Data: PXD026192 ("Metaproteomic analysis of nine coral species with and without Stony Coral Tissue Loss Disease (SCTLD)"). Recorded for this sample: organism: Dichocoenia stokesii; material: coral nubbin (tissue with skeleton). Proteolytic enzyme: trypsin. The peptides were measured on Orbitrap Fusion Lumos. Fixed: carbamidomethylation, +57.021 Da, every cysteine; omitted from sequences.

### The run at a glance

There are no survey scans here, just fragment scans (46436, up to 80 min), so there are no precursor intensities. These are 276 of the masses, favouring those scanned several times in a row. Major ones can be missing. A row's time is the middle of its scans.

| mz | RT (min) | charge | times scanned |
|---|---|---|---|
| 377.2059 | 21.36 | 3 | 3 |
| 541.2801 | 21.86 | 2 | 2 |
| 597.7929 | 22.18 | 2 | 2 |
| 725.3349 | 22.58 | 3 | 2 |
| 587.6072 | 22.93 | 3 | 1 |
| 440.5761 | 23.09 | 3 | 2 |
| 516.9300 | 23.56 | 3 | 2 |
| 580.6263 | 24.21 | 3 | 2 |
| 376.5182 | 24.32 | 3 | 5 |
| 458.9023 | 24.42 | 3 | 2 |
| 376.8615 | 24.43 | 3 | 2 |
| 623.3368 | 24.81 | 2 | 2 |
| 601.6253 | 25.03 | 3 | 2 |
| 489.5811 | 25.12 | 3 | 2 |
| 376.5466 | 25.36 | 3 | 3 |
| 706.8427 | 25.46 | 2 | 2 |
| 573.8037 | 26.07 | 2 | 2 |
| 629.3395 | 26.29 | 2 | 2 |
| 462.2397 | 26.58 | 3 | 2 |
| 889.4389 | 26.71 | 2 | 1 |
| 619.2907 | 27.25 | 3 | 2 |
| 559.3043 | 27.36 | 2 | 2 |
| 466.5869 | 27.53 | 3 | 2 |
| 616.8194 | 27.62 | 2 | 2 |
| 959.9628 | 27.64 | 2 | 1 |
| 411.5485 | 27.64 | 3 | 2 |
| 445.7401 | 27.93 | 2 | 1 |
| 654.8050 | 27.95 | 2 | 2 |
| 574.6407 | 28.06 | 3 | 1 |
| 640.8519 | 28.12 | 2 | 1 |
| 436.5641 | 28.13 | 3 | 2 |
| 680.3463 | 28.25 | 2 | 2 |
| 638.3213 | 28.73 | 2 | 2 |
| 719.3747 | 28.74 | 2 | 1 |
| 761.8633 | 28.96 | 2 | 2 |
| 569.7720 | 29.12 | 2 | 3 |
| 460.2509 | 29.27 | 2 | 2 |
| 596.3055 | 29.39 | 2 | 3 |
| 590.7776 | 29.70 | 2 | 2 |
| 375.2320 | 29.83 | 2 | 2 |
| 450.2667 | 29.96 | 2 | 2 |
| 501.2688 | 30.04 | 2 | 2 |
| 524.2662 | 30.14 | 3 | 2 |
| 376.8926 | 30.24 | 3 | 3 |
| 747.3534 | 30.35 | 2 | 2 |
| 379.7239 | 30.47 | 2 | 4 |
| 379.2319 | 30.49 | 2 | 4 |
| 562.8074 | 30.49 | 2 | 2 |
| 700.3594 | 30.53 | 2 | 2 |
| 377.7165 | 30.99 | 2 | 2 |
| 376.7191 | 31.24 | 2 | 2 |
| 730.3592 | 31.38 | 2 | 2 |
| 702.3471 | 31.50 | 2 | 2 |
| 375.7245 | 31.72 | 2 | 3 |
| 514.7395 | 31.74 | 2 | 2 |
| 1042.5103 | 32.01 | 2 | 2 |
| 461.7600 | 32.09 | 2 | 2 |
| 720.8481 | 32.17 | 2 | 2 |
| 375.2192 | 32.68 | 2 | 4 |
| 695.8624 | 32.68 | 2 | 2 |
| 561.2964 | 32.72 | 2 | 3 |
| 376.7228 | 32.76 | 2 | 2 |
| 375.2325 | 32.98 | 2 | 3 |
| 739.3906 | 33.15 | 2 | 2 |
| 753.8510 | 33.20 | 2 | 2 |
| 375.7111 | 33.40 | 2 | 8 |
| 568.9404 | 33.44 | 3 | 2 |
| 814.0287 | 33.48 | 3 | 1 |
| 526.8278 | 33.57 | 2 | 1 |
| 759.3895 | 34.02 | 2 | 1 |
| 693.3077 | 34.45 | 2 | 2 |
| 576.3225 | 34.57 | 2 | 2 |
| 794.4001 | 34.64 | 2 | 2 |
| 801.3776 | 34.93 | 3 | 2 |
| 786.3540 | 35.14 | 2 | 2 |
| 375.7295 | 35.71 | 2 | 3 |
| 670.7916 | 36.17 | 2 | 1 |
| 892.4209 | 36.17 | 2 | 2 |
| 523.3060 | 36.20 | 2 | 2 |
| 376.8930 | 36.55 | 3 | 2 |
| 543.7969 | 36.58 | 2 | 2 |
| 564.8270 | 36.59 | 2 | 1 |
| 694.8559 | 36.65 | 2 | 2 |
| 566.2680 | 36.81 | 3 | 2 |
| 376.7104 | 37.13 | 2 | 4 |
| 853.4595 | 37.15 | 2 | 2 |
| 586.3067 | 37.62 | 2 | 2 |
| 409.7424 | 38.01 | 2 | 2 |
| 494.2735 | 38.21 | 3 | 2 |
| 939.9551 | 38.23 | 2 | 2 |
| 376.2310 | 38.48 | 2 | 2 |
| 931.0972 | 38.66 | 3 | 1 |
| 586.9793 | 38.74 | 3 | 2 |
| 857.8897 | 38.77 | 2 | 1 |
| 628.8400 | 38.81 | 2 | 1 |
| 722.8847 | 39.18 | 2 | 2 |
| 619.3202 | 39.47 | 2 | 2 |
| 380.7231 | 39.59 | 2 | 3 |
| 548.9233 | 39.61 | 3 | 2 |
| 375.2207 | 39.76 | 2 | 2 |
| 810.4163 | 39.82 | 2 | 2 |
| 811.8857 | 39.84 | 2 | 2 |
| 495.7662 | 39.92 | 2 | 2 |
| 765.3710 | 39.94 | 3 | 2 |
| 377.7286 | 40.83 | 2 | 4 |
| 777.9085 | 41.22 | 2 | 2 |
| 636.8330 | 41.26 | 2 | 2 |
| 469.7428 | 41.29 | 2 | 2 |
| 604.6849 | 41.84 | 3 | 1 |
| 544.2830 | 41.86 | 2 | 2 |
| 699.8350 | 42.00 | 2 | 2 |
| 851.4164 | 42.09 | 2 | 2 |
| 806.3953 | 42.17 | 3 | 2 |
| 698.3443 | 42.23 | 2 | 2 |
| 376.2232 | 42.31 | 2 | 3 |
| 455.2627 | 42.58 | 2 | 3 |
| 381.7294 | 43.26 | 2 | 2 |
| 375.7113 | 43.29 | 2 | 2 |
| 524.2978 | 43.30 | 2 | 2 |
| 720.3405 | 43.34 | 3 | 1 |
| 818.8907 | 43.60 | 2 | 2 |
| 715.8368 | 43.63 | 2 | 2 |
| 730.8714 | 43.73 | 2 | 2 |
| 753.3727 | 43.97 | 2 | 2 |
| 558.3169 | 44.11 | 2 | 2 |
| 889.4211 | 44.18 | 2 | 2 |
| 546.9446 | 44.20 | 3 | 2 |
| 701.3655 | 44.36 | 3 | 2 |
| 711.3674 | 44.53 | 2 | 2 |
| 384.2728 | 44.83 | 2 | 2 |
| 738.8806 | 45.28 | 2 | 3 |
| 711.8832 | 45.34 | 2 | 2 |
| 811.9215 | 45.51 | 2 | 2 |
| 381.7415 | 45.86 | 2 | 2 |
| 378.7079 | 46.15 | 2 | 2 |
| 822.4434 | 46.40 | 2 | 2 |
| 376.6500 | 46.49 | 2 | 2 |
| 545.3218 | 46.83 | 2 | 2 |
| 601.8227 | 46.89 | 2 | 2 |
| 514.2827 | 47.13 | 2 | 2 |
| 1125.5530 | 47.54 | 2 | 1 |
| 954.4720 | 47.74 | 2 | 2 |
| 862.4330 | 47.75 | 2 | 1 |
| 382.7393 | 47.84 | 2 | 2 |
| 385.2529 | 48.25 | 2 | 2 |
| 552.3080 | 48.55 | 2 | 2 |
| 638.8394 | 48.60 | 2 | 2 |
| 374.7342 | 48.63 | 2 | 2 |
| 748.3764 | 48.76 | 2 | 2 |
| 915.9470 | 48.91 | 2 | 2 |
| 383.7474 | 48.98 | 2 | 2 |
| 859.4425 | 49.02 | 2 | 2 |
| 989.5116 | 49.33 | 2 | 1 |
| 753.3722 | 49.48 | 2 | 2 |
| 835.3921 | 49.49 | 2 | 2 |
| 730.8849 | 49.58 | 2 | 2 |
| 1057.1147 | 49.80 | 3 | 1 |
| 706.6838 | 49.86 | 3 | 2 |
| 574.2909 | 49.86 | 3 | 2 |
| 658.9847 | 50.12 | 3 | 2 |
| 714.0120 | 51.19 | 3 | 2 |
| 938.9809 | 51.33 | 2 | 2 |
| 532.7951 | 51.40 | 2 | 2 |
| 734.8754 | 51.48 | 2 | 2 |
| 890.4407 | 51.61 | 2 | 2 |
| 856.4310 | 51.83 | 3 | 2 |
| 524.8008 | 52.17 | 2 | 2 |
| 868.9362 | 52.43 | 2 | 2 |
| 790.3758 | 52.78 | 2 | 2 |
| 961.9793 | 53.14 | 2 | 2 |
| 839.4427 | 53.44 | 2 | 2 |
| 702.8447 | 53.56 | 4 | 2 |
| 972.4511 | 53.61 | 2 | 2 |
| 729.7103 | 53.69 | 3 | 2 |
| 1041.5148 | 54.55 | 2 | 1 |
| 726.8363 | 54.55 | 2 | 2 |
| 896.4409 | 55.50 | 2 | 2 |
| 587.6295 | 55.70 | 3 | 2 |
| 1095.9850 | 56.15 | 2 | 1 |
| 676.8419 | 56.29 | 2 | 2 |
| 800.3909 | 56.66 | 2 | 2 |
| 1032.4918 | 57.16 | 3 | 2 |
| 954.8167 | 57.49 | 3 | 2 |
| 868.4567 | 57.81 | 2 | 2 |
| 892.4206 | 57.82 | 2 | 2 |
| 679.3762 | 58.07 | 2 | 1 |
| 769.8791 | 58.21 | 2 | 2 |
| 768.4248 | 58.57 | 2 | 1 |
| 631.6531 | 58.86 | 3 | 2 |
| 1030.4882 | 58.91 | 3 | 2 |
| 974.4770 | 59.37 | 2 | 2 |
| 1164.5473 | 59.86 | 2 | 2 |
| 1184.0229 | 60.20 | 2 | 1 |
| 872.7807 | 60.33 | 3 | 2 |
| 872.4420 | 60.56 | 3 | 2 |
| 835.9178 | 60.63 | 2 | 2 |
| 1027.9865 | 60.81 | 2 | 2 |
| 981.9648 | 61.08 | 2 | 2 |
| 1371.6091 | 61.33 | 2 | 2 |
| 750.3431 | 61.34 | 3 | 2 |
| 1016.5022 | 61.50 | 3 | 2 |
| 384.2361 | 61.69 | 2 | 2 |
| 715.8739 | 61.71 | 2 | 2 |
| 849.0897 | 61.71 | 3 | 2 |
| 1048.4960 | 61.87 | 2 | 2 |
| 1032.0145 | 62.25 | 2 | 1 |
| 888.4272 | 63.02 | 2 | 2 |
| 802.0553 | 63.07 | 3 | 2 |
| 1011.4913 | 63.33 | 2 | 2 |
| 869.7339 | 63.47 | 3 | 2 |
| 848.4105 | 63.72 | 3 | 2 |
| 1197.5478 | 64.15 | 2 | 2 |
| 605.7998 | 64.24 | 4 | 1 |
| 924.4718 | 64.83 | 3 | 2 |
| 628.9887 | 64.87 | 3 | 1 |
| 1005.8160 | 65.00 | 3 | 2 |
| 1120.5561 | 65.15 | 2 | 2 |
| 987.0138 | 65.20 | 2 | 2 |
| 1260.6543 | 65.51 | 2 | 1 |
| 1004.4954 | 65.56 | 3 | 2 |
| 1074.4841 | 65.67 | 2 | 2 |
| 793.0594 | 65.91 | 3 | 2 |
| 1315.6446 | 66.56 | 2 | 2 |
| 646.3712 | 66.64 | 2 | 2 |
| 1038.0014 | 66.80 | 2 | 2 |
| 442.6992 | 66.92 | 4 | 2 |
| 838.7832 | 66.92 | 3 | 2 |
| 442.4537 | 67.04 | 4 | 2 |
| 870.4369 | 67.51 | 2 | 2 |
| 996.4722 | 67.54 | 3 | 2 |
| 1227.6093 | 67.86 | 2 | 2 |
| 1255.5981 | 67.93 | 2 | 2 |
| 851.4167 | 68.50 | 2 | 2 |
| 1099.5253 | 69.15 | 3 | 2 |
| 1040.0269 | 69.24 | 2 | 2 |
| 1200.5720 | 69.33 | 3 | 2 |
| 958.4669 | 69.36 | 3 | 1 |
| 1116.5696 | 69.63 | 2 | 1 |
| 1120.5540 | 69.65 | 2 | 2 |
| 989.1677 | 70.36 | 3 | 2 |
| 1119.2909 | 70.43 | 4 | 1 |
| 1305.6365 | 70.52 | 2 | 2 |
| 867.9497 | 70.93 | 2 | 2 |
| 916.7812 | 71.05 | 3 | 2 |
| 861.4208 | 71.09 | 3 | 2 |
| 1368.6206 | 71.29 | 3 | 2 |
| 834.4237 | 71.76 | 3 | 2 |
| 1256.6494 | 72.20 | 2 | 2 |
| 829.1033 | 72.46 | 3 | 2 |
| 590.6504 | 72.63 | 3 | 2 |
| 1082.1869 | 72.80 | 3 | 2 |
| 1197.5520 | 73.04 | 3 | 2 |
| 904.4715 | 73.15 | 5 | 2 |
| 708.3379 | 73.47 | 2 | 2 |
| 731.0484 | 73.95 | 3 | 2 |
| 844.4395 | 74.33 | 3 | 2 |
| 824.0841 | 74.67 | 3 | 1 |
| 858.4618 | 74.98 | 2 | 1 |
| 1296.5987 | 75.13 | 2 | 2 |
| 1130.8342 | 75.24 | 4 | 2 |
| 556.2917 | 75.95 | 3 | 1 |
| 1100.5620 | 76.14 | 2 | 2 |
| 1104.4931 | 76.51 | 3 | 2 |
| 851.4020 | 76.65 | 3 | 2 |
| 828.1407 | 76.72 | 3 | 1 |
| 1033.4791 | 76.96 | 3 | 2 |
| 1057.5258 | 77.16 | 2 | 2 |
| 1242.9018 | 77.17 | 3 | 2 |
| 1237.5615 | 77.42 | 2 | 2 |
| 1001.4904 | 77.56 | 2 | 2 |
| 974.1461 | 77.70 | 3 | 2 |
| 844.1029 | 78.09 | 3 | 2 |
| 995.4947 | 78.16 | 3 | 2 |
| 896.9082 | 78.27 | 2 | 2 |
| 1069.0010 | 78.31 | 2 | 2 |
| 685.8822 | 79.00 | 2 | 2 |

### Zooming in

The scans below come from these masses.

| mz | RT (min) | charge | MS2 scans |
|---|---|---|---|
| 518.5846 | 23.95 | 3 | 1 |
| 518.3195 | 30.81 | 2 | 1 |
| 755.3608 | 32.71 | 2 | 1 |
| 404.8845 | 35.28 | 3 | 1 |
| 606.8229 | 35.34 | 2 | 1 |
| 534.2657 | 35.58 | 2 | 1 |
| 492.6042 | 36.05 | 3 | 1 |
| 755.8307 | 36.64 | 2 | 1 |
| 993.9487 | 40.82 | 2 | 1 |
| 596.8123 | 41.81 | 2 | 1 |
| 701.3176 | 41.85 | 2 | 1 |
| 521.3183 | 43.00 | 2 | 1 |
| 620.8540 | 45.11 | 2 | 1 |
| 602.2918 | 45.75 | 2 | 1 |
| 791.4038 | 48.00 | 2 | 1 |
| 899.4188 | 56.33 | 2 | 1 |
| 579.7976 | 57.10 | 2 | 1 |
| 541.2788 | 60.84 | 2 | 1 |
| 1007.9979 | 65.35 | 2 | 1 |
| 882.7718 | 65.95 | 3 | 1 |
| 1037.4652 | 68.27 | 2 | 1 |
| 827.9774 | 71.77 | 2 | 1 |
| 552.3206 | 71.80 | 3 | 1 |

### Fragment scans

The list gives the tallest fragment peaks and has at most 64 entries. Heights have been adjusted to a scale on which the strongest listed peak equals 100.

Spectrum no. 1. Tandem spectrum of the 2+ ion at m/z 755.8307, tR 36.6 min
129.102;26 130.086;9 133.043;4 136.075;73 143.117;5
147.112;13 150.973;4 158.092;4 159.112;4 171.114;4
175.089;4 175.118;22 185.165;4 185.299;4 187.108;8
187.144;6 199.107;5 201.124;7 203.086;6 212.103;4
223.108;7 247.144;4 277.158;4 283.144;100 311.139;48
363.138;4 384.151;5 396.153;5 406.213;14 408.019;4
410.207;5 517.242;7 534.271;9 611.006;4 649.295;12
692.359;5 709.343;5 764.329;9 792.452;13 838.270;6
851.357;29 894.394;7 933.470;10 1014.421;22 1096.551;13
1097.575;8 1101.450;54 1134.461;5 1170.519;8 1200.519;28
Identified fragments: 129.102 -> y1-H2O, 130.086 -> y1-NH3, 133.043 -> C(cam) immonium, 136.075 -> Y immonium, 147.112 -> y1, 159.112 -> int(VS-CO), 187.108 -> int(VS), 247.144 -> int(FV), 283.144 -> a2, 311.139 -> b2, 406.213 -> y3, 410.207 -> b3, 517.242 -> y4-NH3, 534.271 -> y4, 649.295 -> y5, 764.329 -> y6, 851.357 -> y7, 1014.421 -> y8, 1101.450 -> y9, 1200.519 -> y10
Proposed peptides:
1. YFVSYSDDQCVK, probability 99%

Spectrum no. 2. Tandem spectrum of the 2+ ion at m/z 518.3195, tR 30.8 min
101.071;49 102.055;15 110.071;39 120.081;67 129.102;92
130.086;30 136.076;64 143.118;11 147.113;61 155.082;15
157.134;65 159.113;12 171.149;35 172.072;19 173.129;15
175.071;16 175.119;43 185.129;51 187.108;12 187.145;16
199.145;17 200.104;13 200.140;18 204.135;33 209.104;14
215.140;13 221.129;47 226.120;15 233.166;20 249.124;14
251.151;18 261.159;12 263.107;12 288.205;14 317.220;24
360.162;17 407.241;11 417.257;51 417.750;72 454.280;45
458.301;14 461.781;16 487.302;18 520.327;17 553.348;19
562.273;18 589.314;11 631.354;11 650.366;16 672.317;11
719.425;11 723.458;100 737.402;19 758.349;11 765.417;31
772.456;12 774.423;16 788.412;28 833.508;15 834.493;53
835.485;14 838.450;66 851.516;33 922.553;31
Identified fragments: 101.071 -> Q immonium, 110.071 -> H immonium, 129.102 -> y1-H2O, 130.086 -> y1-NH3, 147.113 -> y1, 157.134 -> a2, 185.129 -> b2, 187.108 -> y2-NH3, 204.135 -> y2, 317.220 -> y3, 407.241 -> int(GLVH), 417.750 -> y8-NH3²⁺, 454.280 -> y4, 461.781 -> y9²⁺, 553.348 -> y5, 719.425 -> b7, 723.458 -> y7, 834.493 -> y8-NH3, 851.516 -> y8, 922.553 -> y9
Proposed peptides:
1. LAQGLVHLGK, probability 99%

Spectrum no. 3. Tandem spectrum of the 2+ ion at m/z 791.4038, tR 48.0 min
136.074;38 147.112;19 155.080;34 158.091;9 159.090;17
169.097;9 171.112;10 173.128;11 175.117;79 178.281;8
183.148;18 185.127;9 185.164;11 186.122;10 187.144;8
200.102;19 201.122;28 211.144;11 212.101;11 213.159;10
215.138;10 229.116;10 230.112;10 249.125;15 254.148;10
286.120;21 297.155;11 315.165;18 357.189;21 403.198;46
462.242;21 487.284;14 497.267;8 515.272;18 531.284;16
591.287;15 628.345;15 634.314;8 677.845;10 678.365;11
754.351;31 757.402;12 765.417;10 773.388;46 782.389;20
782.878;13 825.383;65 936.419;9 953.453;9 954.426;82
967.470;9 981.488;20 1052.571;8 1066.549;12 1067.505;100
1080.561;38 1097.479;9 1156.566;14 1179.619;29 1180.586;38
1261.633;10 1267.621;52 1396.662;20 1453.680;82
Identified fragments: none
Proposed peptides: no confident match

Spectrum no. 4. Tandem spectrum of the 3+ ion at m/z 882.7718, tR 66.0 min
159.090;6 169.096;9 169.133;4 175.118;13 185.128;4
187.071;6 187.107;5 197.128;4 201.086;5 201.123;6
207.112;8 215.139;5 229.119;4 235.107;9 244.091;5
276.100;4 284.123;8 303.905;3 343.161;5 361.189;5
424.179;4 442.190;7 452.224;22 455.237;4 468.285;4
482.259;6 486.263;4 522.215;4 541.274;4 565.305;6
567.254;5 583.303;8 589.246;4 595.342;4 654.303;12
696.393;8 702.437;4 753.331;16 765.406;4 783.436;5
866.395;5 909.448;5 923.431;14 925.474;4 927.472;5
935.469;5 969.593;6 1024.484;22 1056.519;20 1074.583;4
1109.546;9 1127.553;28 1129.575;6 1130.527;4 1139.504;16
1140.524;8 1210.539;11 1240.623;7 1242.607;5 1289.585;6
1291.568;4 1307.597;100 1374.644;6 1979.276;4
Identified fragments: none
Proposed peptides: no peptide assigned

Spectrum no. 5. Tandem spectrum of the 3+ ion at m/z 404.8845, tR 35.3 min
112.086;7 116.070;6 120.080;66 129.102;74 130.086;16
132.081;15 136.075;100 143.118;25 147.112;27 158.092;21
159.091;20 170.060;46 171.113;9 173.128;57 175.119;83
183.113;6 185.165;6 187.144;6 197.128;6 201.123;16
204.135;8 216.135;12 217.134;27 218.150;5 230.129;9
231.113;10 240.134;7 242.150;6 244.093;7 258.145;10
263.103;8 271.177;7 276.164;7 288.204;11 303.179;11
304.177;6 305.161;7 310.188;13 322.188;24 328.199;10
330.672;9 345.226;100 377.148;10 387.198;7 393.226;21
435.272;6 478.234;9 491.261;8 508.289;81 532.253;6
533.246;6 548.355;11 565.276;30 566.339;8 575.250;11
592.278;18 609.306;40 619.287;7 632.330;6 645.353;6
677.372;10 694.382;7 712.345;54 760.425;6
Identified fragments: 112.086 -> R-NH3 immonium, 120.080 -> F immonium, 136.075 -> Y immonium, 143.118 -> int(GI-CO), 158.092 -> y1-NH3, 171.113 -> int(GI), 175.119 -> y1, 216.135 -> b2, 263.103 -> int(FD), 271.177 -> y2-NH3, 288.204 -> y2, 328.199 -> y3-NH3, 345.226 -> y3, 377.148 -> int(FDN), 478.234 -> b4, 491.261 -> y4-NH3, 508.289 -> y4, 575.250 -> b5-NH3, 592.278 -> b5
Proposed peptides:
1. SKFDNLYGIR, probability 99%

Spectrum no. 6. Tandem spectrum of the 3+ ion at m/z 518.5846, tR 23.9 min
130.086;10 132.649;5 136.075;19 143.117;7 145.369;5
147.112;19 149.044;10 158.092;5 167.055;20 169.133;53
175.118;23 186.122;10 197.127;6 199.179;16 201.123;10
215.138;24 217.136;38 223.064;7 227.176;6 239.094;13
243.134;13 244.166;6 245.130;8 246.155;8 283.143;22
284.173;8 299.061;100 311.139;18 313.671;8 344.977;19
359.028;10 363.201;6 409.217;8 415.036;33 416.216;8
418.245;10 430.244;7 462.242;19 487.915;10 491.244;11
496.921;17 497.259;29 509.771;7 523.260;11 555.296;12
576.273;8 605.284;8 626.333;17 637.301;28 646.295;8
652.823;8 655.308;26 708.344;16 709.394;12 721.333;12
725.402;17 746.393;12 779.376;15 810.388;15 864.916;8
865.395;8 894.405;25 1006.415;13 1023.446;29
Identified fragments: 136.075 -> Y immonium, 158.092 -> y1-NH3, 175.118 -> y1, 217.136 -> a2, 245.130 -> b2, 246.155 -> y2, 409.217 -> y3, 523.260 -> y4, 576.273 -> y10²⁺, 637.301 -> y5, 655.308 -> y12²⁺, 708.344 -> y6, 779.376 -> y7, 894.405 -> y8, 1006.415 -> y9-NH3, 1023.446 -> y9
Proposed peptides:
1. LMTGKEDAANNYAR, probability 99%

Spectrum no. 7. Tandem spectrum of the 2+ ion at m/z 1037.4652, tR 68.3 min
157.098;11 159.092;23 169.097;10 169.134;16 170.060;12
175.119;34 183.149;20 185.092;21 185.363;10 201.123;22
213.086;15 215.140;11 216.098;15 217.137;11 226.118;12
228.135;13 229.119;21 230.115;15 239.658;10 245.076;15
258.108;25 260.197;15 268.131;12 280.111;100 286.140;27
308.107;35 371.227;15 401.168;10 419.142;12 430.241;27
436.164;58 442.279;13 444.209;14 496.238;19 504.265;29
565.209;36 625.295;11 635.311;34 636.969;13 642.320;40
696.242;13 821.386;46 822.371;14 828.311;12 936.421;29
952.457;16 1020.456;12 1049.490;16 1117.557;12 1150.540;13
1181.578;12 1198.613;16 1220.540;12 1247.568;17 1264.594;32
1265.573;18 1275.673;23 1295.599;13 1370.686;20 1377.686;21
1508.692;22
Identified fragments: 159.092 -> W immonium, 201.123 -> int(ID-CO), 215.140 -> int(TI), 216.098 -> int(NT), 228.135 -> int(IN), 229.119 -> int(ID), 230.115 -> int(QE-CO), 245.076 -> int(DE), 258.108 -> int(QE), 260.197 -> y2, 280.111 -> a2, 308.107 -> b2, 371.227 -> y3-H2O, 419.142 -> b3-NH3, 436.164 -> b3, 444.209 -> int(NTID), 504.265 -> y4, 565.209 -> b4, 635.311 -> y5, 696.242 -> b5, 821.386 -> y6, 936.421 -> y7, 1049.490 -> y8, 1150.540 -> y9, 1247.568 -> y10-NH3, 1264.594 -> y10, 1377.686 -> y11, 1508.692 -> y12
Proposed peptides:
1. CFQEMINTIDWMDEIK at M+1, probability 99%

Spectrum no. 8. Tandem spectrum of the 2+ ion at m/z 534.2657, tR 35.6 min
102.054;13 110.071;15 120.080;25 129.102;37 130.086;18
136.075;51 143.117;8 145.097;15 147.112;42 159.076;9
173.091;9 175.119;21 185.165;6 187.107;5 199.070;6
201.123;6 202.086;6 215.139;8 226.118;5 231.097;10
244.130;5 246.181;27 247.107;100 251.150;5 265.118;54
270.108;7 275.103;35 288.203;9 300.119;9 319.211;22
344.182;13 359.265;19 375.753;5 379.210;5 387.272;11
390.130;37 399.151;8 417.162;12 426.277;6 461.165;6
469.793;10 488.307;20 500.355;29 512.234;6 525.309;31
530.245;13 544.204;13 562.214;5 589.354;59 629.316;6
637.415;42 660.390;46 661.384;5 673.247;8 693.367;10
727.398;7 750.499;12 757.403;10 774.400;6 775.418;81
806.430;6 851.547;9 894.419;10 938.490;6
Identified fragments: 102.054 -> a1, 129.102 -> y1-H2O, 130.086 -> y1-NH3, 136.075 -> Y immonium, 145.097 -> int(AT-CO), 147.112 -> y1, 173.091 -> int(AT), 231.097 -> int(TE), 246.181 -> y2, 265.118 -> a2, 275.103 -> b2-H2O, 344.182 -> int(TEL), 359.265 -> y3, 379.210 -> y7-H2O²⁺, 390.130 -> b3-H2O, 417.162 -> int(DATE), 461.165 -> b4-H2O, 488.307 -> y4, 562.214 -> b5-H2O, 589.354 -> y5, 660.390 -> y6, 757.403 -> y7-H2O, 775.418 -> y7
Proposed peptides:
1. EYDATELVK, probability 99%

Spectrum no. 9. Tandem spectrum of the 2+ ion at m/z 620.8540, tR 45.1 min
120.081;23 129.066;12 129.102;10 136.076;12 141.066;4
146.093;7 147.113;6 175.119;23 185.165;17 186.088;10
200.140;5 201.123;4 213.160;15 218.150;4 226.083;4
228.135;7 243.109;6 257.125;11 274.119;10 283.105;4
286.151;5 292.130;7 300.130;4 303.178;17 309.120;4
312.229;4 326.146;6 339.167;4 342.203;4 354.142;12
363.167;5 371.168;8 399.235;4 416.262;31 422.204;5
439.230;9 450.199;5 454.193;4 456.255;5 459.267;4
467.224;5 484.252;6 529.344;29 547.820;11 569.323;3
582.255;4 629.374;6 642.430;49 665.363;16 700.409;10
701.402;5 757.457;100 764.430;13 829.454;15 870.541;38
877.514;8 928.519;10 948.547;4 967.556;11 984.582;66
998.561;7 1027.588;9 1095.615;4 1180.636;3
Identified fragments: 129.066 -> b2, 175.119 -> y1, 186.088 -> int(GQ), 200.140 -> int(NL-CO), 228.135 -> int(NL), 243.109 -> int(QN), 257.125 -> b3, 286.151 -> y2-NH3, 300.130 -> int(GQN), 303.178 -> y2, 342.203 -> int(LDL), 354.142 -> b4-NH3, 371.168 -> b4, 399.235 -> y3-NH3, 416.262 -> y3, 456.255 -> a5, 467.224 -> b5-NH3, 484.252 -> b5, 529.344 -> y4, 547.820 -> y9-H2O²⁺, 582.255 -> b6-NH3, 642.430 -> y5, 757.457 -> y6, 870.541 -> y7, 967.556 -> y8-NH3, 984.582 -> y8, 1095.615 -> y9-NH3
Proposed peptides:
1. AGQNLDLLLQR, probability 99%

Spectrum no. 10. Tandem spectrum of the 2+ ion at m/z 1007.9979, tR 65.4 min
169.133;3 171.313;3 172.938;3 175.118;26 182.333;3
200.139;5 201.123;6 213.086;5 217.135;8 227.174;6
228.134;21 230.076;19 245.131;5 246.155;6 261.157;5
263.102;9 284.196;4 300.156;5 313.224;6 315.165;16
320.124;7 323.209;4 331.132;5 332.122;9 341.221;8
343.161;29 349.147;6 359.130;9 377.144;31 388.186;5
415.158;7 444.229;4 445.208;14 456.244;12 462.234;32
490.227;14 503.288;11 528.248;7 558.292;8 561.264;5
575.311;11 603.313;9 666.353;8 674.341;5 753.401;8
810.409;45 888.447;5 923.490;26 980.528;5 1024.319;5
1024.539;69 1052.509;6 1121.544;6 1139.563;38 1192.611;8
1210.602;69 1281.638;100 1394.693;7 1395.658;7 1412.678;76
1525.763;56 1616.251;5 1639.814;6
Identified fragments: 175.118 -> y1, 201.123 -> int(SL), 217.135 -> int(LM-CO), 227.174 -> int(IL), 228.134 -> int(GGI), 230.076 -> int(DGG), 245.131 -> int(LM), 246.155 -> y2, 263.102 -> b2, 284.196 -> int(GIL), 320.124 -> b3, 343.161 -> int(DGGI), 349.147 -> a4, 359.130 -> b4-H2O, 377.144 -> b4, 462.234 -> a5, 490.227 -> b5, 503.288 -> y5, 603.313 -> b6, 666.353 -> y6, 810.409 -> y8, 923.490 -> y9, 1024.539 -> y10, 1121.544 -> y11-H2O, 1139.563 -> y11, 1210.602 -> y12, 1281.638 -> y13, 1395.658 -> y14-NH3, 1412.678 -> y14, 1525.763 -> y15
Proposed peptides:
1. FDGGILMAADTLGSYGSLAR, probability 99%

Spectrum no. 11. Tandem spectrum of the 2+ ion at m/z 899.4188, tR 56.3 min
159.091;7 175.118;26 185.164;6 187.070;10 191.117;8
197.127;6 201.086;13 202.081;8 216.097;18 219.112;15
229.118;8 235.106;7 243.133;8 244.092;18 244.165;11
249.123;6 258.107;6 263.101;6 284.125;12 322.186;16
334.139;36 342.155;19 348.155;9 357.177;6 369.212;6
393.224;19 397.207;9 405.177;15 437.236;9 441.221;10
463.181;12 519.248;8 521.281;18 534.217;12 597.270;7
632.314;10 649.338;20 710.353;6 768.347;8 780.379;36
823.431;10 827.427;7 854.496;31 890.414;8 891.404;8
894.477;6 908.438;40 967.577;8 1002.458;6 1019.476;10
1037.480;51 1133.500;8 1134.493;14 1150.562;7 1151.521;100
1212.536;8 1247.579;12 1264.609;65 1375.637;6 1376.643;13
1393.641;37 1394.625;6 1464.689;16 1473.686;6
Identified fragments: 175.118 -> y1, 187.070 -> b2, 191.117 -> int(FA-CO), 201.086 -> int(AE), 216.097 -> int(NE-CO), 219.112 -> int(FA), 235.106 -> int(DF-CO), 243.133 -> int(EL), 244.092 -> int(NE), 258.107 -> int(EQ), 263.101 -> int(DF), 322.186 -> y2, 334.139 -> b3, 348.155 -> int(FAE), 357.177 -> int(ELN), 393.224 -> y3, 405.177 -> b4, 463.181 -> int(DFAE), 519.248 -> y8²⁺, 521.281 -> y4, 534.217 -> b5, 632.314 -> y5-NH3, 649.338 -> y5, 780.379 -> y6, 890.414 -> parent-H2O²⁺, 891.404 -> y7-NH3, 908.438 -> y7, 1019.476 -> y8-H2O, 1037.480 -> y8, 1134.493 -> y9-NH3, 1151.521 -> y9, 1247.579 -> y10-NH3, 1264.609 -> y10, 1375.637 -> y11-H2O, 1393.641 -> y11, 1464.689 -> y12
Proposed peptides:
1. ADFAELNEQMQQAFR, probability 99%

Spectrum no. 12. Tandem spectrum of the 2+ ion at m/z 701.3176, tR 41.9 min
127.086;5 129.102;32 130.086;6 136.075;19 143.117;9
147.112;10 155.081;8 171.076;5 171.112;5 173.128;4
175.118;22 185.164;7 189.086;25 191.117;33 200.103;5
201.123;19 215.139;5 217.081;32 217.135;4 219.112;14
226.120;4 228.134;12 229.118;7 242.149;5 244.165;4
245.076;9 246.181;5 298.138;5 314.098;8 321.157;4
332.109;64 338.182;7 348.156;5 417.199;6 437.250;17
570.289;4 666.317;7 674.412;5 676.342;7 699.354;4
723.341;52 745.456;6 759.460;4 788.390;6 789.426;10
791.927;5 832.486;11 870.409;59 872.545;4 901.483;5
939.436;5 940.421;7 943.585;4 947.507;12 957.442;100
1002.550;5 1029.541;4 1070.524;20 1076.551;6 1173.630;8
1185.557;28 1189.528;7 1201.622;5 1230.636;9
Identified fragments: 136.075 -> Y immonium, 173.128 -> int(LS-CO), 175.118 -> y1, 189.086 -> a2, 201.123 -> int(LS), 217.081 -> b2, 229.118 -> int(DL), 245.076 -> int(ED), 314.098 -> b3-H2O, 321.157 -> y2-NH3, 332.109 -> b3, 338.182 -> y2, 437.250 -> y3, 666.317 -> y5, 723.341 -> y6, 870.409 -> y7, 939.436 -> y8-H2O, 940.421 -> y8-NH3, 957.442 -> y8, 1070.524 -> y9, 1185.557 -> y10
Proposed peptides:
1. SEDLSFGNDVYR, probability 99%

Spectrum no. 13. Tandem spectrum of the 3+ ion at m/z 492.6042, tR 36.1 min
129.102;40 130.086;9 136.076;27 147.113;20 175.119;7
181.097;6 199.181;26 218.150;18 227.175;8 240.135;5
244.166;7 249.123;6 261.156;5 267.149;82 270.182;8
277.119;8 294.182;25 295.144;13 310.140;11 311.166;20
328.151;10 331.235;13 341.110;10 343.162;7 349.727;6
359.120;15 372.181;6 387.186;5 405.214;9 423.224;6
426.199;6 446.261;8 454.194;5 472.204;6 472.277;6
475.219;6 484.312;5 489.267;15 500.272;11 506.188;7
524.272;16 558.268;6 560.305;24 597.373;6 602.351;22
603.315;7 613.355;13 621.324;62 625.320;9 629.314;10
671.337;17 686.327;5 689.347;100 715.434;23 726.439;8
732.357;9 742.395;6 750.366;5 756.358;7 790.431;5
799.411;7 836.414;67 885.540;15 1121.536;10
Identified fragments: 129.102 -> y1-H2O, 130.086 -> y1-NH3, 147.113 -> y1, 199.181 -> a2, 227.175 -> b2, 294.182 -> y2, 310.140 -> int(EPT-H2O), 311.166 -> y5²⁺, 328.151 -> int(EPT), 387.186 -> int(KEE), 405.214 -> y3-H2O, 423.224 -> y3, 475.219 -> int(PTEF), 484.312 -> b4, 500.272 -> int(IKEE), 524.272 -> y4, 603.315 -> y5-H2O, 613.355 -> b5, 621.324 -> y5, 625.320 -> y10²⁺, 726.439 -> b6, 732.357 -> y6-H2O, 750.366 -> y6, 1121.536 -> y9
Proposed peptides:
1. LIKEELEPTEFK, probability 99%

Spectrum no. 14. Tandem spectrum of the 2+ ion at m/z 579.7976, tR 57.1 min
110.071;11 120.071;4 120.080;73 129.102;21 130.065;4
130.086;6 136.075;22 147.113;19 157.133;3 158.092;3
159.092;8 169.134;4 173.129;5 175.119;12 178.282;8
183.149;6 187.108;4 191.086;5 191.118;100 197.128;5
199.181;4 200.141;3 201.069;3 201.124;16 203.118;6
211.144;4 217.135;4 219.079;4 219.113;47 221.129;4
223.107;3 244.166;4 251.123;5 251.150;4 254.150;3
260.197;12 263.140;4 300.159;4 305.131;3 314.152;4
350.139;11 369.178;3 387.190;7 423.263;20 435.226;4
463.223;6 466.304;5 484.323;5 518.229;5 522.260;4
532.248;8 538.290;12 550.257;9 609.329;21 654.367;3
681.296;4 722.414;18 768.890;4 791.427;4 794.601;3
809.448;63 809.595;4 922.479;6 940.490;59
Identified fragments: 120.080 -> F immonium, 129.102 -> y1-H2O, 130.086 -> y1-NH3, 136.075 -> Y immonium, 147.113 -> y1, 173.129 -> int(SL-CO), 191.086 -> int(MS-CO), 191.118 -> a2, 201.069 -> int(MS-H2O), 201.124 -> int(SL), 219.079 -> int(MS), 219.113 -> b2, 260.197 -> y2, 300.159 -> int(LAD), 350.139 -> int(ADY), 387.190 -> int(SLAD), 423.263 -> y3, 463.223 -> int(LADY), 538.290 -> y4, 609.329 -> y5, 722.414 -> y6, 791.427 -> y7-H2O, 809.448 -> y7, 922.479 -> y8-H2O, 940.490 -> y8
Proposed peptides:
1. AFMSLADYLK, probability 99%

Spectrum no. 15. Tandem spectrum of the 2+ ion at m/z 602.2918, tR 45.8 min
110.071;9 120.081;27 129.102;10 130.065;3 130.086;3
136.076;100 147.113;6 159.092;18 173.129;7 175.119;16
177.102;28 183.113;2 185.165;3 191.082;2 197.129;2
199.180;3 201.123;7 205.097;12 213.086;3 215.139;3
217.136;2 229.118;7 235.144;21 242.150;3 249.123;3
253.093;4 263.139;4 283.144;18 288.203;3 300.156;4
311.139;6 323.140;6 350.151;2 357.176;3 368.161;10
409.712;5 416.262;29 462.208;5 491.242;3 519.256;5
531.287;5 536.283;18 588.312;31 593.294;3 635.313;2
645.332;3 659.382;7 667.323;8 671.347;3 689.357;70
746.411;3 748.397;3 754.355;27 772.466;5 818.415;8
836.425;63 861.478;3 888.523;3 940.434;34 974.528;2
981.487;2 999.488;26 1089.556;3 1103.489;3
Identified fragments: 120.081 -> F immonium, 136.076 -> Y immonium, 175.119 -> y1, 177.102 -> a2, 205.097 -> b2, 242.150 -> int(GAL), 249.123 -> int(FT), 283.144 -> int(FY-CO), 288.203 -> y2, 311.139 -> int(FY), 350.151 -> b3-H2O, 357.176 -> int(DGAL), 368.161 -> b3, 409.712 -> y8-H2O²⁺, 416.262 -> y4, 491.242 -> y9-H2O²⁺, 531.287 -> y5, 588.312 -> y6, 671.347 -> y7-H2O, 689.357 -> y7, 818.415 -> y8-H2O, 836.425 -> y8, 981.487 -> y9-H2O, 999.488 -> y9
Proposed peptides:
1. GFYFTGDGALR, probability 99%

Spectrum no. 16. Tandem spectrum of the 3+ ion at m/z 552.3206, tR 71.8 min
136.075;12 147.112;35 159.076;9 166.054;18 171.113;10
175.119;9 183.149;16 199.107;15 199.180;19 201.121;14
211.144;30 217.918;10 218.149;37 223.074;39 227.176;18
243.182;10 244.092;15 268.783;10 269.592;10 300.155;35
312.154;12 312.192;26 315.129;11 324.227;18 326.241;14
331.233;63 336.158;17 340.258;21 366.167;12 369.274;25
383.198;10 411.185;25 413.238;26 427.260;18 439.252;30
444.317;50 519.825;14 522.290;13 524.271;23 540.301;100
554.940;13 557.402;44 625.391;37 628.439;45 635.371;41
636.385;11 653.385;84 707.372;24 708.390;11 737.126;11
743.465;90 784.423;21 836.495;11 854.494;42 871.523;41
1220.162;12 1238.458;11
Identified fragments: 147.112 -> y1, 171.113 -> a2, 183.149 -> int(PL-CO), 199.107 -> b2, 199.180 -> int(LI-CO), 201.121 -> y2-NH3, 211.144 -> int(PL), 218.149 -> y2, 227.176 -> int(LI), 244.092 -> int(QD), 300.155 -> int(DAL), 312.192 -> b3, 315.129 -> int(QDA), 324.227 -> int(PLI), 331.233 -> y3, 340.258 -> int(LIL), 413.238 -> int(DALI), 427.260 -> y8-H2O²⁺, 439.252 -> int(PLID), 444.317 -> y4, 522.290 -> b5-H2O, 540.301 -> b5, 557.402 -> y5, 625.391 -> a6, 628.439 -> y6, 635.371 -> b6-H2O, 653.385 -> b6, 743.465 -> y7, 784.423 -> b7, 854.494 -> y8-NH3, 871.523 -> y8
Proposed peptides:
1. TPLIDLMQDALILAK, probability 99%

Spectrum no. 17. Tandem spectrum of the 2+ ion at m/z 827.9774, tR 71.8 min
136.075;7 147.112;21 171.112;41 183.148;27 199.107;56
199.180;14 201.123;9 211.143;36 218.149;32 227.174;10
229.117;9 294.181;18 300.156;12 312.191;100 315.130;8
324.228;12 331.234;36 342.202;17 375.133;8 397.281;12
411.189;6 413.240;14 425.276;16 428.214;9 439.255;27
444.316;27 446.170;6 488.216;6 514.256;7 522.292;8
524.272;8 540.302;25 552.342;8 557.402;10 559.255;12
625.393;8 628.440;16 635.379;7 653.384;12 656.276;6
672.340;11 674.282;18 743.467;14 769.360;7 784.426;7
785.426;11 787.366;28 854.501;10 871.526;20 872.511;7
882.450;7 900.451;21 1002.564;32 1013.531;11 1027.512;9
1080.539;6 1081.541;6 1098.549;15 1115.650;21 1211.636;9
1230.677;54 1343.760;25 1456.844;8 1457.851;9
The same neutral mass as scan 16, at another charge and at about the same time. Shared peaks include that scan's y1, y2, y3, y4, y5, y6, y7 and y8.
Identified fragments: 147.112 -> y1, 171.112 -> a2, 183.148 -> int(PL-CO), 199.107 -> b2, 199.180 -> int(LI-CO), 201.123 -> y2-NH3, 211.143 -> int(PL), 218.149 -> y2, 227.174 -> int(LI), 229.117 -> int(ID), 294.181 -> b3-H2O, 300.156 -> int(DAL), 312.191 -> b3, 315.130 -> int(QDA), 324.228 -> int(PLI), 331.234 -> y3, 342.202 -> int(LID), 375.133 -> int(MQD), 397.281 -> a4, 413.240 -> int(DALI), 425.276 -> b4, 428.214 -> int(QDAL), 439.255 -> int(PLID), 444.316 -> y4, 446.170 -> int(MQDA), 488.216 -> int(DLMQ), 522.292 -> b5-H2O, 540.302 -> b5, 552.342 -> int(PLIDL), 557.402 -> y5, 625.393 -> a6, 628.440 -> y6, 635.379 -> b6-H2O, 653.384 -> b6, 743.467 -> y7, 784.426 -> b7, 854.501 -> y8-NH3, 871.526 -> y8, 1002.564 -> y9, 1027.512 -> b9, 1080.539 -> b10-H2O, 1081.541 -> b10-H2O 13C, 1098.549 -> b10, 1115.650 -> y10, 1211.636 -> b11, 1230.677 -> y11, 1343.760 -> y12, 1456.844 -> y13, 1457.851 -> y13 13C
Proposed peptides:
1. TPLIDLMQDALILAK, probability 99%

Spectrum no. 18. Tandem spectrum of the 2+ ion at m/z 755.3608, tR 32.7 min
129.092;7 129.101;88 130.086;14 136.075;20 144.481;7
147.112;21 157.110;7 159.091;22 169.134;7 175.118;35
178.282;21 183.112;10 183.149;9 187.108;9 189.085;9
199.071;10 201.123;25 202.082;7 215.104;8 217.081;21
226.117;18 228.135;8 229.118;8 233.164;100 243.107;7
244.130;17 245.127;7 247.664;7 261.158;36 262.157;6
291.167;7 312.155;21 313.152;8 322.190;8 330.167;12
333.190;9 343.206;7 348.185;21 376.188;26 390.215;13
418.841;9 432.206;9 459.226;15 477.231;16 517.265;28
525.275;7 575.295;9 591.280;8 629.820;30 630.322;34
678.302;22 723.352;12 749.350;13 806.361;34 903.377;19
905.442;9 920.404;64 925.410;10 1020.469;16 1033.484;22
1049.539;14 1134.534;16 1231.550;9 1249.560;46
Identified fragments: 129.101 -> y1-H2O, 130.086 -> y1-NH3, 136.075 -> Y immonium, 147.112 -> y1, 187.108 -> a2, 215.104 -> b2, 244.130 -> y2-NH3, 261.158 -> y2, 459.226 -> b4-H2O, 477.231 -> b4, 591.280 -> b5, 749.350 -> b7, 905.442 -> b9, 1033.484 -> b10, 1231.550 -> b12-H2O, 1249.560 -> b12
Proposed peptides:
1. DVYVNGTVGQDTNK, probability 95%

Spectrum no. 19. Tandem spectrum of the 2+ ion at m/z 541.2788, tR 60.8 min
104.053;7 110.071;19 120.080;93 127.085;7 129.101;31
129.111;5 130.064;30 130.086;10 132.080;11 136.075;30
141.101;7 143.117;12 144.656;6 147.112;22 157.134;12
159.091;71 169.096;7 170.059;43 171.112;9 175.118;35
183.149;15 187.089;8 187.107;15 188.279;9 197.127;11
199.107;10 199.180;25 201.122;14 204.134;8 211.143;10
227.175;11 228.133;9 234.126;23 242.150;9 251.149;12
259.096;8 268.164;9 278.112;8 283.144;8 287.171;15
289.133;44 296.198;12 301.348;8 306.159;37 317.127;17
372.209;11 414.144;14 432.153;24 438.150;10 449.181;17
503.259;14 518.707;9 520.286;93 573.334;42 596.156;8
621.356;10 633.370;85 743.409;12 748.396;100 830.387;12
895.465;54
Identified fragments: 120.080 -> F immonium, 159.091 -> W immonium, 175.118 -> y1, 183.149 -> int(LP-CO), 211.143 -> int(LP), 306.159 -> a2, 449.181 -> b3, 503.259 -> y4-NH3, 520.286 -> y4, 633.370 -> y5, 748.396 -> y6, 895.465 -> y7
Proposed peptides:
1. WFDLPFTR, probability 95%

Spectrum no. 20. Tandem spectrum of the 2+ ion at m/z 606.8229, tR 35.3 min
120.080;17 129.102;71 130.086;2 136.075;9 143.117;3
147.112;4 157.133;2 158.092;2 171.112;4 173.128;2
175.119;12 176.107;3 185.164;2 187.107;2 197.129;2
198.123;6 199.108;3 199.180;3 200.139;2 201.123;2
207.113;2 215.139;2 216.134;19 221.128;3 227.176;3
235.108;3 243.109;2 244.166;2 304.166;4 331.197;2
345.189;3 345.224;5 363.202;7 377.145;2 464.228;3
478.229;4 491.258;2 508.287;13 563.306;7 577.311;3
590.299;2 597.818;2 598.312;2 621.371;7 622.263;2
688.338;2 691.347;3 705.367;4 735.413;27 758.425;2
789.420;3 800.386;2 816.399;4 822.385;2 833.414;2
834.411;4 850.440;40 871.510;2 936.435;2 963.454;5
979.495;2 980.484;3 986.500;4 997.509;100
The same neutral mass as scan 5, at another charge and at about the same time. The peaks in common include that scan's b2, b4, y1, y3 and y4.
Identified fragments: 120.080 -> F immonium, 136.075 -> Y immonium, 143.117 -> int(GI-CO), 158.092 -> y1-NH3, 171.112 -> int(GI), 175.119 -> y1, 198.123 -> b2-H2O, 199.108 -> b2-NH3, 216.134 -> b2, 345.189 -> b3-H2O, 345.224 -> y3, 363.202 -> b3, 377.145 -> int(FDN), 478.229 -> b4, 491.258 -> y4-NH3, 508.287 -> y4, 563.306 -> y9²⁺, 597.818 -> parent-H2O²⁺, 598.312 -> parent-NH3²⁺, 621.371 -> y5, 735.413 -> y6, 833.414 -> y7-NH3, 850.440 -> y7, 979.495 -> y8-H2O, 980.484 -> y8-NH3, 997.509 -> y8
Proposed peptides:
1. SKFDNLYGIR, probability 99%

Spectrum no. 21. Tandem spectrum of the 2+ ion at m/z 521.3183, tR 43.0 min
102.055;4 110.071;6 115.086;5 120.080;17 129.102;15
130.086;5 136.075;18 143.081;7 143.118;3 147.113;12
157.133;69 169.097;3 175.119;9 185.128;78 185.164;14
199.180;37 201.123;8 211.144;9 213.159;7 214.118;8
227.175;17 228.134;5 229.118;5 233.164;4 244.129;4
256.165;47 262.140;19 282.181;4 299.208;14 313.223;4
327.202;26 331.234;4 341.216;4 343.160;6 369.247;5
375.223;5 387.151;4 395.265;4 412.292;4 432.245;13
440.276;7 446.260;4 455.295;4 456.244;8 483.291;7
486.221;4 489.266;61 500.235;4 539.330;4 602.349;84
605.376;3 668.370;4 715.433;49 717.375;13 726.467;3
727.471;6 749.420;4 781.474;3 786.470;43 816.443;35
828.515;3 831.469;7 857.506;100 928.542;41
Identified fragments: 115.086 -> int(AA-CO), 129.102 -> y1-H2O, 130.086 -> y1-NH3, 143.081 -> int(AA), 147.113 -> y1, 157.133 -> a2, 185.128 -> b2, 199.180 -> int(IL-CO), 201.123 -> int(ID-CO), 214.118 -> int(AAA), 227.175 -> int(IL), 228.134 -> int(LGG), 229.118 -> int(ID), 244.129 -> y2-H2O, 256.165 -> b3, 262.140 -> y2, 299.208 -> a4, 327.202 -> b4, 341.216 -> int(ILGG), 343.160 -> int(GGID), 369.247 -> int(AAIL), 375.223 -> y3, 432.245 -> y4, 489.266 -> y5, 602.349 -> y6, 715.433 -> y7, 786.470 -> y8, 857.506 -> y9, 928.542 -> y10
Proposed peptides:
1. LAAAILGGIDK, probability 99%

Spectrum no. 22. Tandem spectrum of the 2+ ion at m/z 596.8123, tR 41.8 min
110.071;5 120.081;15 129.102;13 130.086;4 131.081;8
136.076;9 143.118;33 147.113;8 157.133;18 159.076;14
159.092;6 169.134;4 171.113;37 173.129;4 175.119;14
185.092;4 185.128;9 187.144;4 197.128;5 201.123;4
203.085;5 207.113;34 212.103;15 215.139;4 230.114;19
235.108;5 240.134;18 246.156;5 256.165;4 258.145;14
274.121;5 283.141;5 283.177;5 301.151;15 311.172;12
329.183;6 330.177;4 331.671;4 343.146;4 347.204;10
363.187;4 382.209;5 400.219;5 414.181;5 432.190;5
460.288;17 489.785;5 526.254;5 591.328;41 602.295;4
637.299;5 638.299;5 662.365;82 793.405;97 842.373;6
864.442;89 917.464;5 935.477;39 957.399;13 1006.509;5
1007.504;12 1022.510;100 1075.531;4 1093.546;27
Identified fragments: 131.081 -> int(AS-CO), 143.118 -> a2, 159.076 -> int(AS), 171.113 -> b2, 175.119 -> y1, 187.144 -> int(LT-CO), 197.128 -> int(LT-H2O), 203.085 -> int(AM), 212.103 -> int(ASA-H2O), 215.139 -> int(LT), 230.114 -> int(ASA), 240.134 -> b3-H2O, 246.156 -> y2, 258.145 -> b3, 274.121 -> int(AAM), 301.151 -> int(ASAA), 311.172 -> b4-H2O, 329.183 -> b4, 330.177 -> y3-NH3, 347.204 -> y3, 382.209 -> b5-H2O, 400.219 -> b5, 460.288 -> y4, 591.328 -> y5, 602.295 -> b7, 662.365 -> y6, 793.405 -> y7, 864.442 -> y8, 917.464 -> y9-H2O, 935.477 -> y9, 1022.510 -> y10, 1075.531 -> y11-H2O, 1093.546 -> y11
Proposed peptides:
1. VASAAMAMLTAR, probability 99%

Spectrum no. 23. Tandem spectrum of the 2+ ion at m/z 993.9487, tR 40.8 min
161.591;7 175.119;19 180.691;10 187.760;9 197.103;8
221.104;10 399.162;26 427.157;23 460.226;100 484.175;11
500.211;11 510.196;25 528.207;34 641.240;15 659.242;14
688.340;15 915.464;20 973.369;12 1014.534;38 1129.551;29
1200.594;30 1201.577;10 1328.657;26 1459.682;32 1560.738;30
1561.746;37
Identified fragments: 175.119 -> y1, 399.162 -> a4, 427.157 -> b4, 460.226 -> y4, 500.211 -> a5, 510.196 -> b5-H2O, 528.207 -> b5, 641.240 -> b6-H2O, 659.242 -> b6, 688.340 -> y6, 915.464 -> y8, 973.369 -> b9, 1014.534 -> y9, 1129.551 -> y10, 1200.594 -> y11, 1328.657 -> y12, 1459.682 -> y13, 1560.738 -> y14, 1561.746 -> y14 13C
Proposed peptides:
1. DSSHTMQADVNLLDGNNR, probability 99%

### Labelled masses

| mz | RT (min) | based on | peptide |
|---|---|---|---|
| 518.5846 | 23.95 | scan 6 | LMTGKEDAANNYAR |
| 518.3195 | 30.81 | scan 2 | LAQGLVHLGK |
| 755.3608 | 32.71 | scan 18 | DVYVNGTVGQDTNK |
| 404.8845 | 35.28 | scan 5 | SKFDNLYGIR |
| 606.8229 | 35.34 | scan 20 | SKFDNLYGIR |
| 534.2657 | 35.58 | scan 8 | EYDATELVK |
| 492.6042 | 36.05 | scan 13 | LIKEELEPTEFK |
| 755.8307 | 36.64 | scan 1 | YFVSYSDDQCVK |
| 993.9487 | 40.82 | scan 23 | DSSHTMQADVNLLDGNNR |
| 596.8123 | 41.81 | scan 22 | VASAAMAMLTAR |
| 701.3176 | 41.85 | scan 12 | SEDLSFGNDVYR |
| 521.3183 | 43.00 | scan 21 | LAAAILGGIDK |
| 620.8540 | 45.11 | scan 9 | AGQNLDLLLQR |
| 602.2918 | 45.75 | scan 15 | GFYFTGDGALR |
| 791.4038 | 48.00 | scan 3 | not assigned |
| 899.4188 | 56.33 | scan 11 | ADFAELNEQMQQAFR |
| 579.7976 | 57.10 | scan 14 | AFMSLADYLK |
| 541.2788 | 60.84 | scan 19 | WFDLPFTR |
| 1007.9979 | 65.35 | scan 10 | FDGGILMAADTLGSYGSLAR |
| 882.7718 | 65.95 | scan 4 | not assigned |
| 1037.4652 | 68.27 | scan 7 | CFQEMINTIDWMDEIK at M+1 |
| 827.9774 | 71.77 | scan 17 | TPLIDLMQDALILAK |
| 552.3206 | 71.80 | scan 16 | TPLIDLMQDALILAK |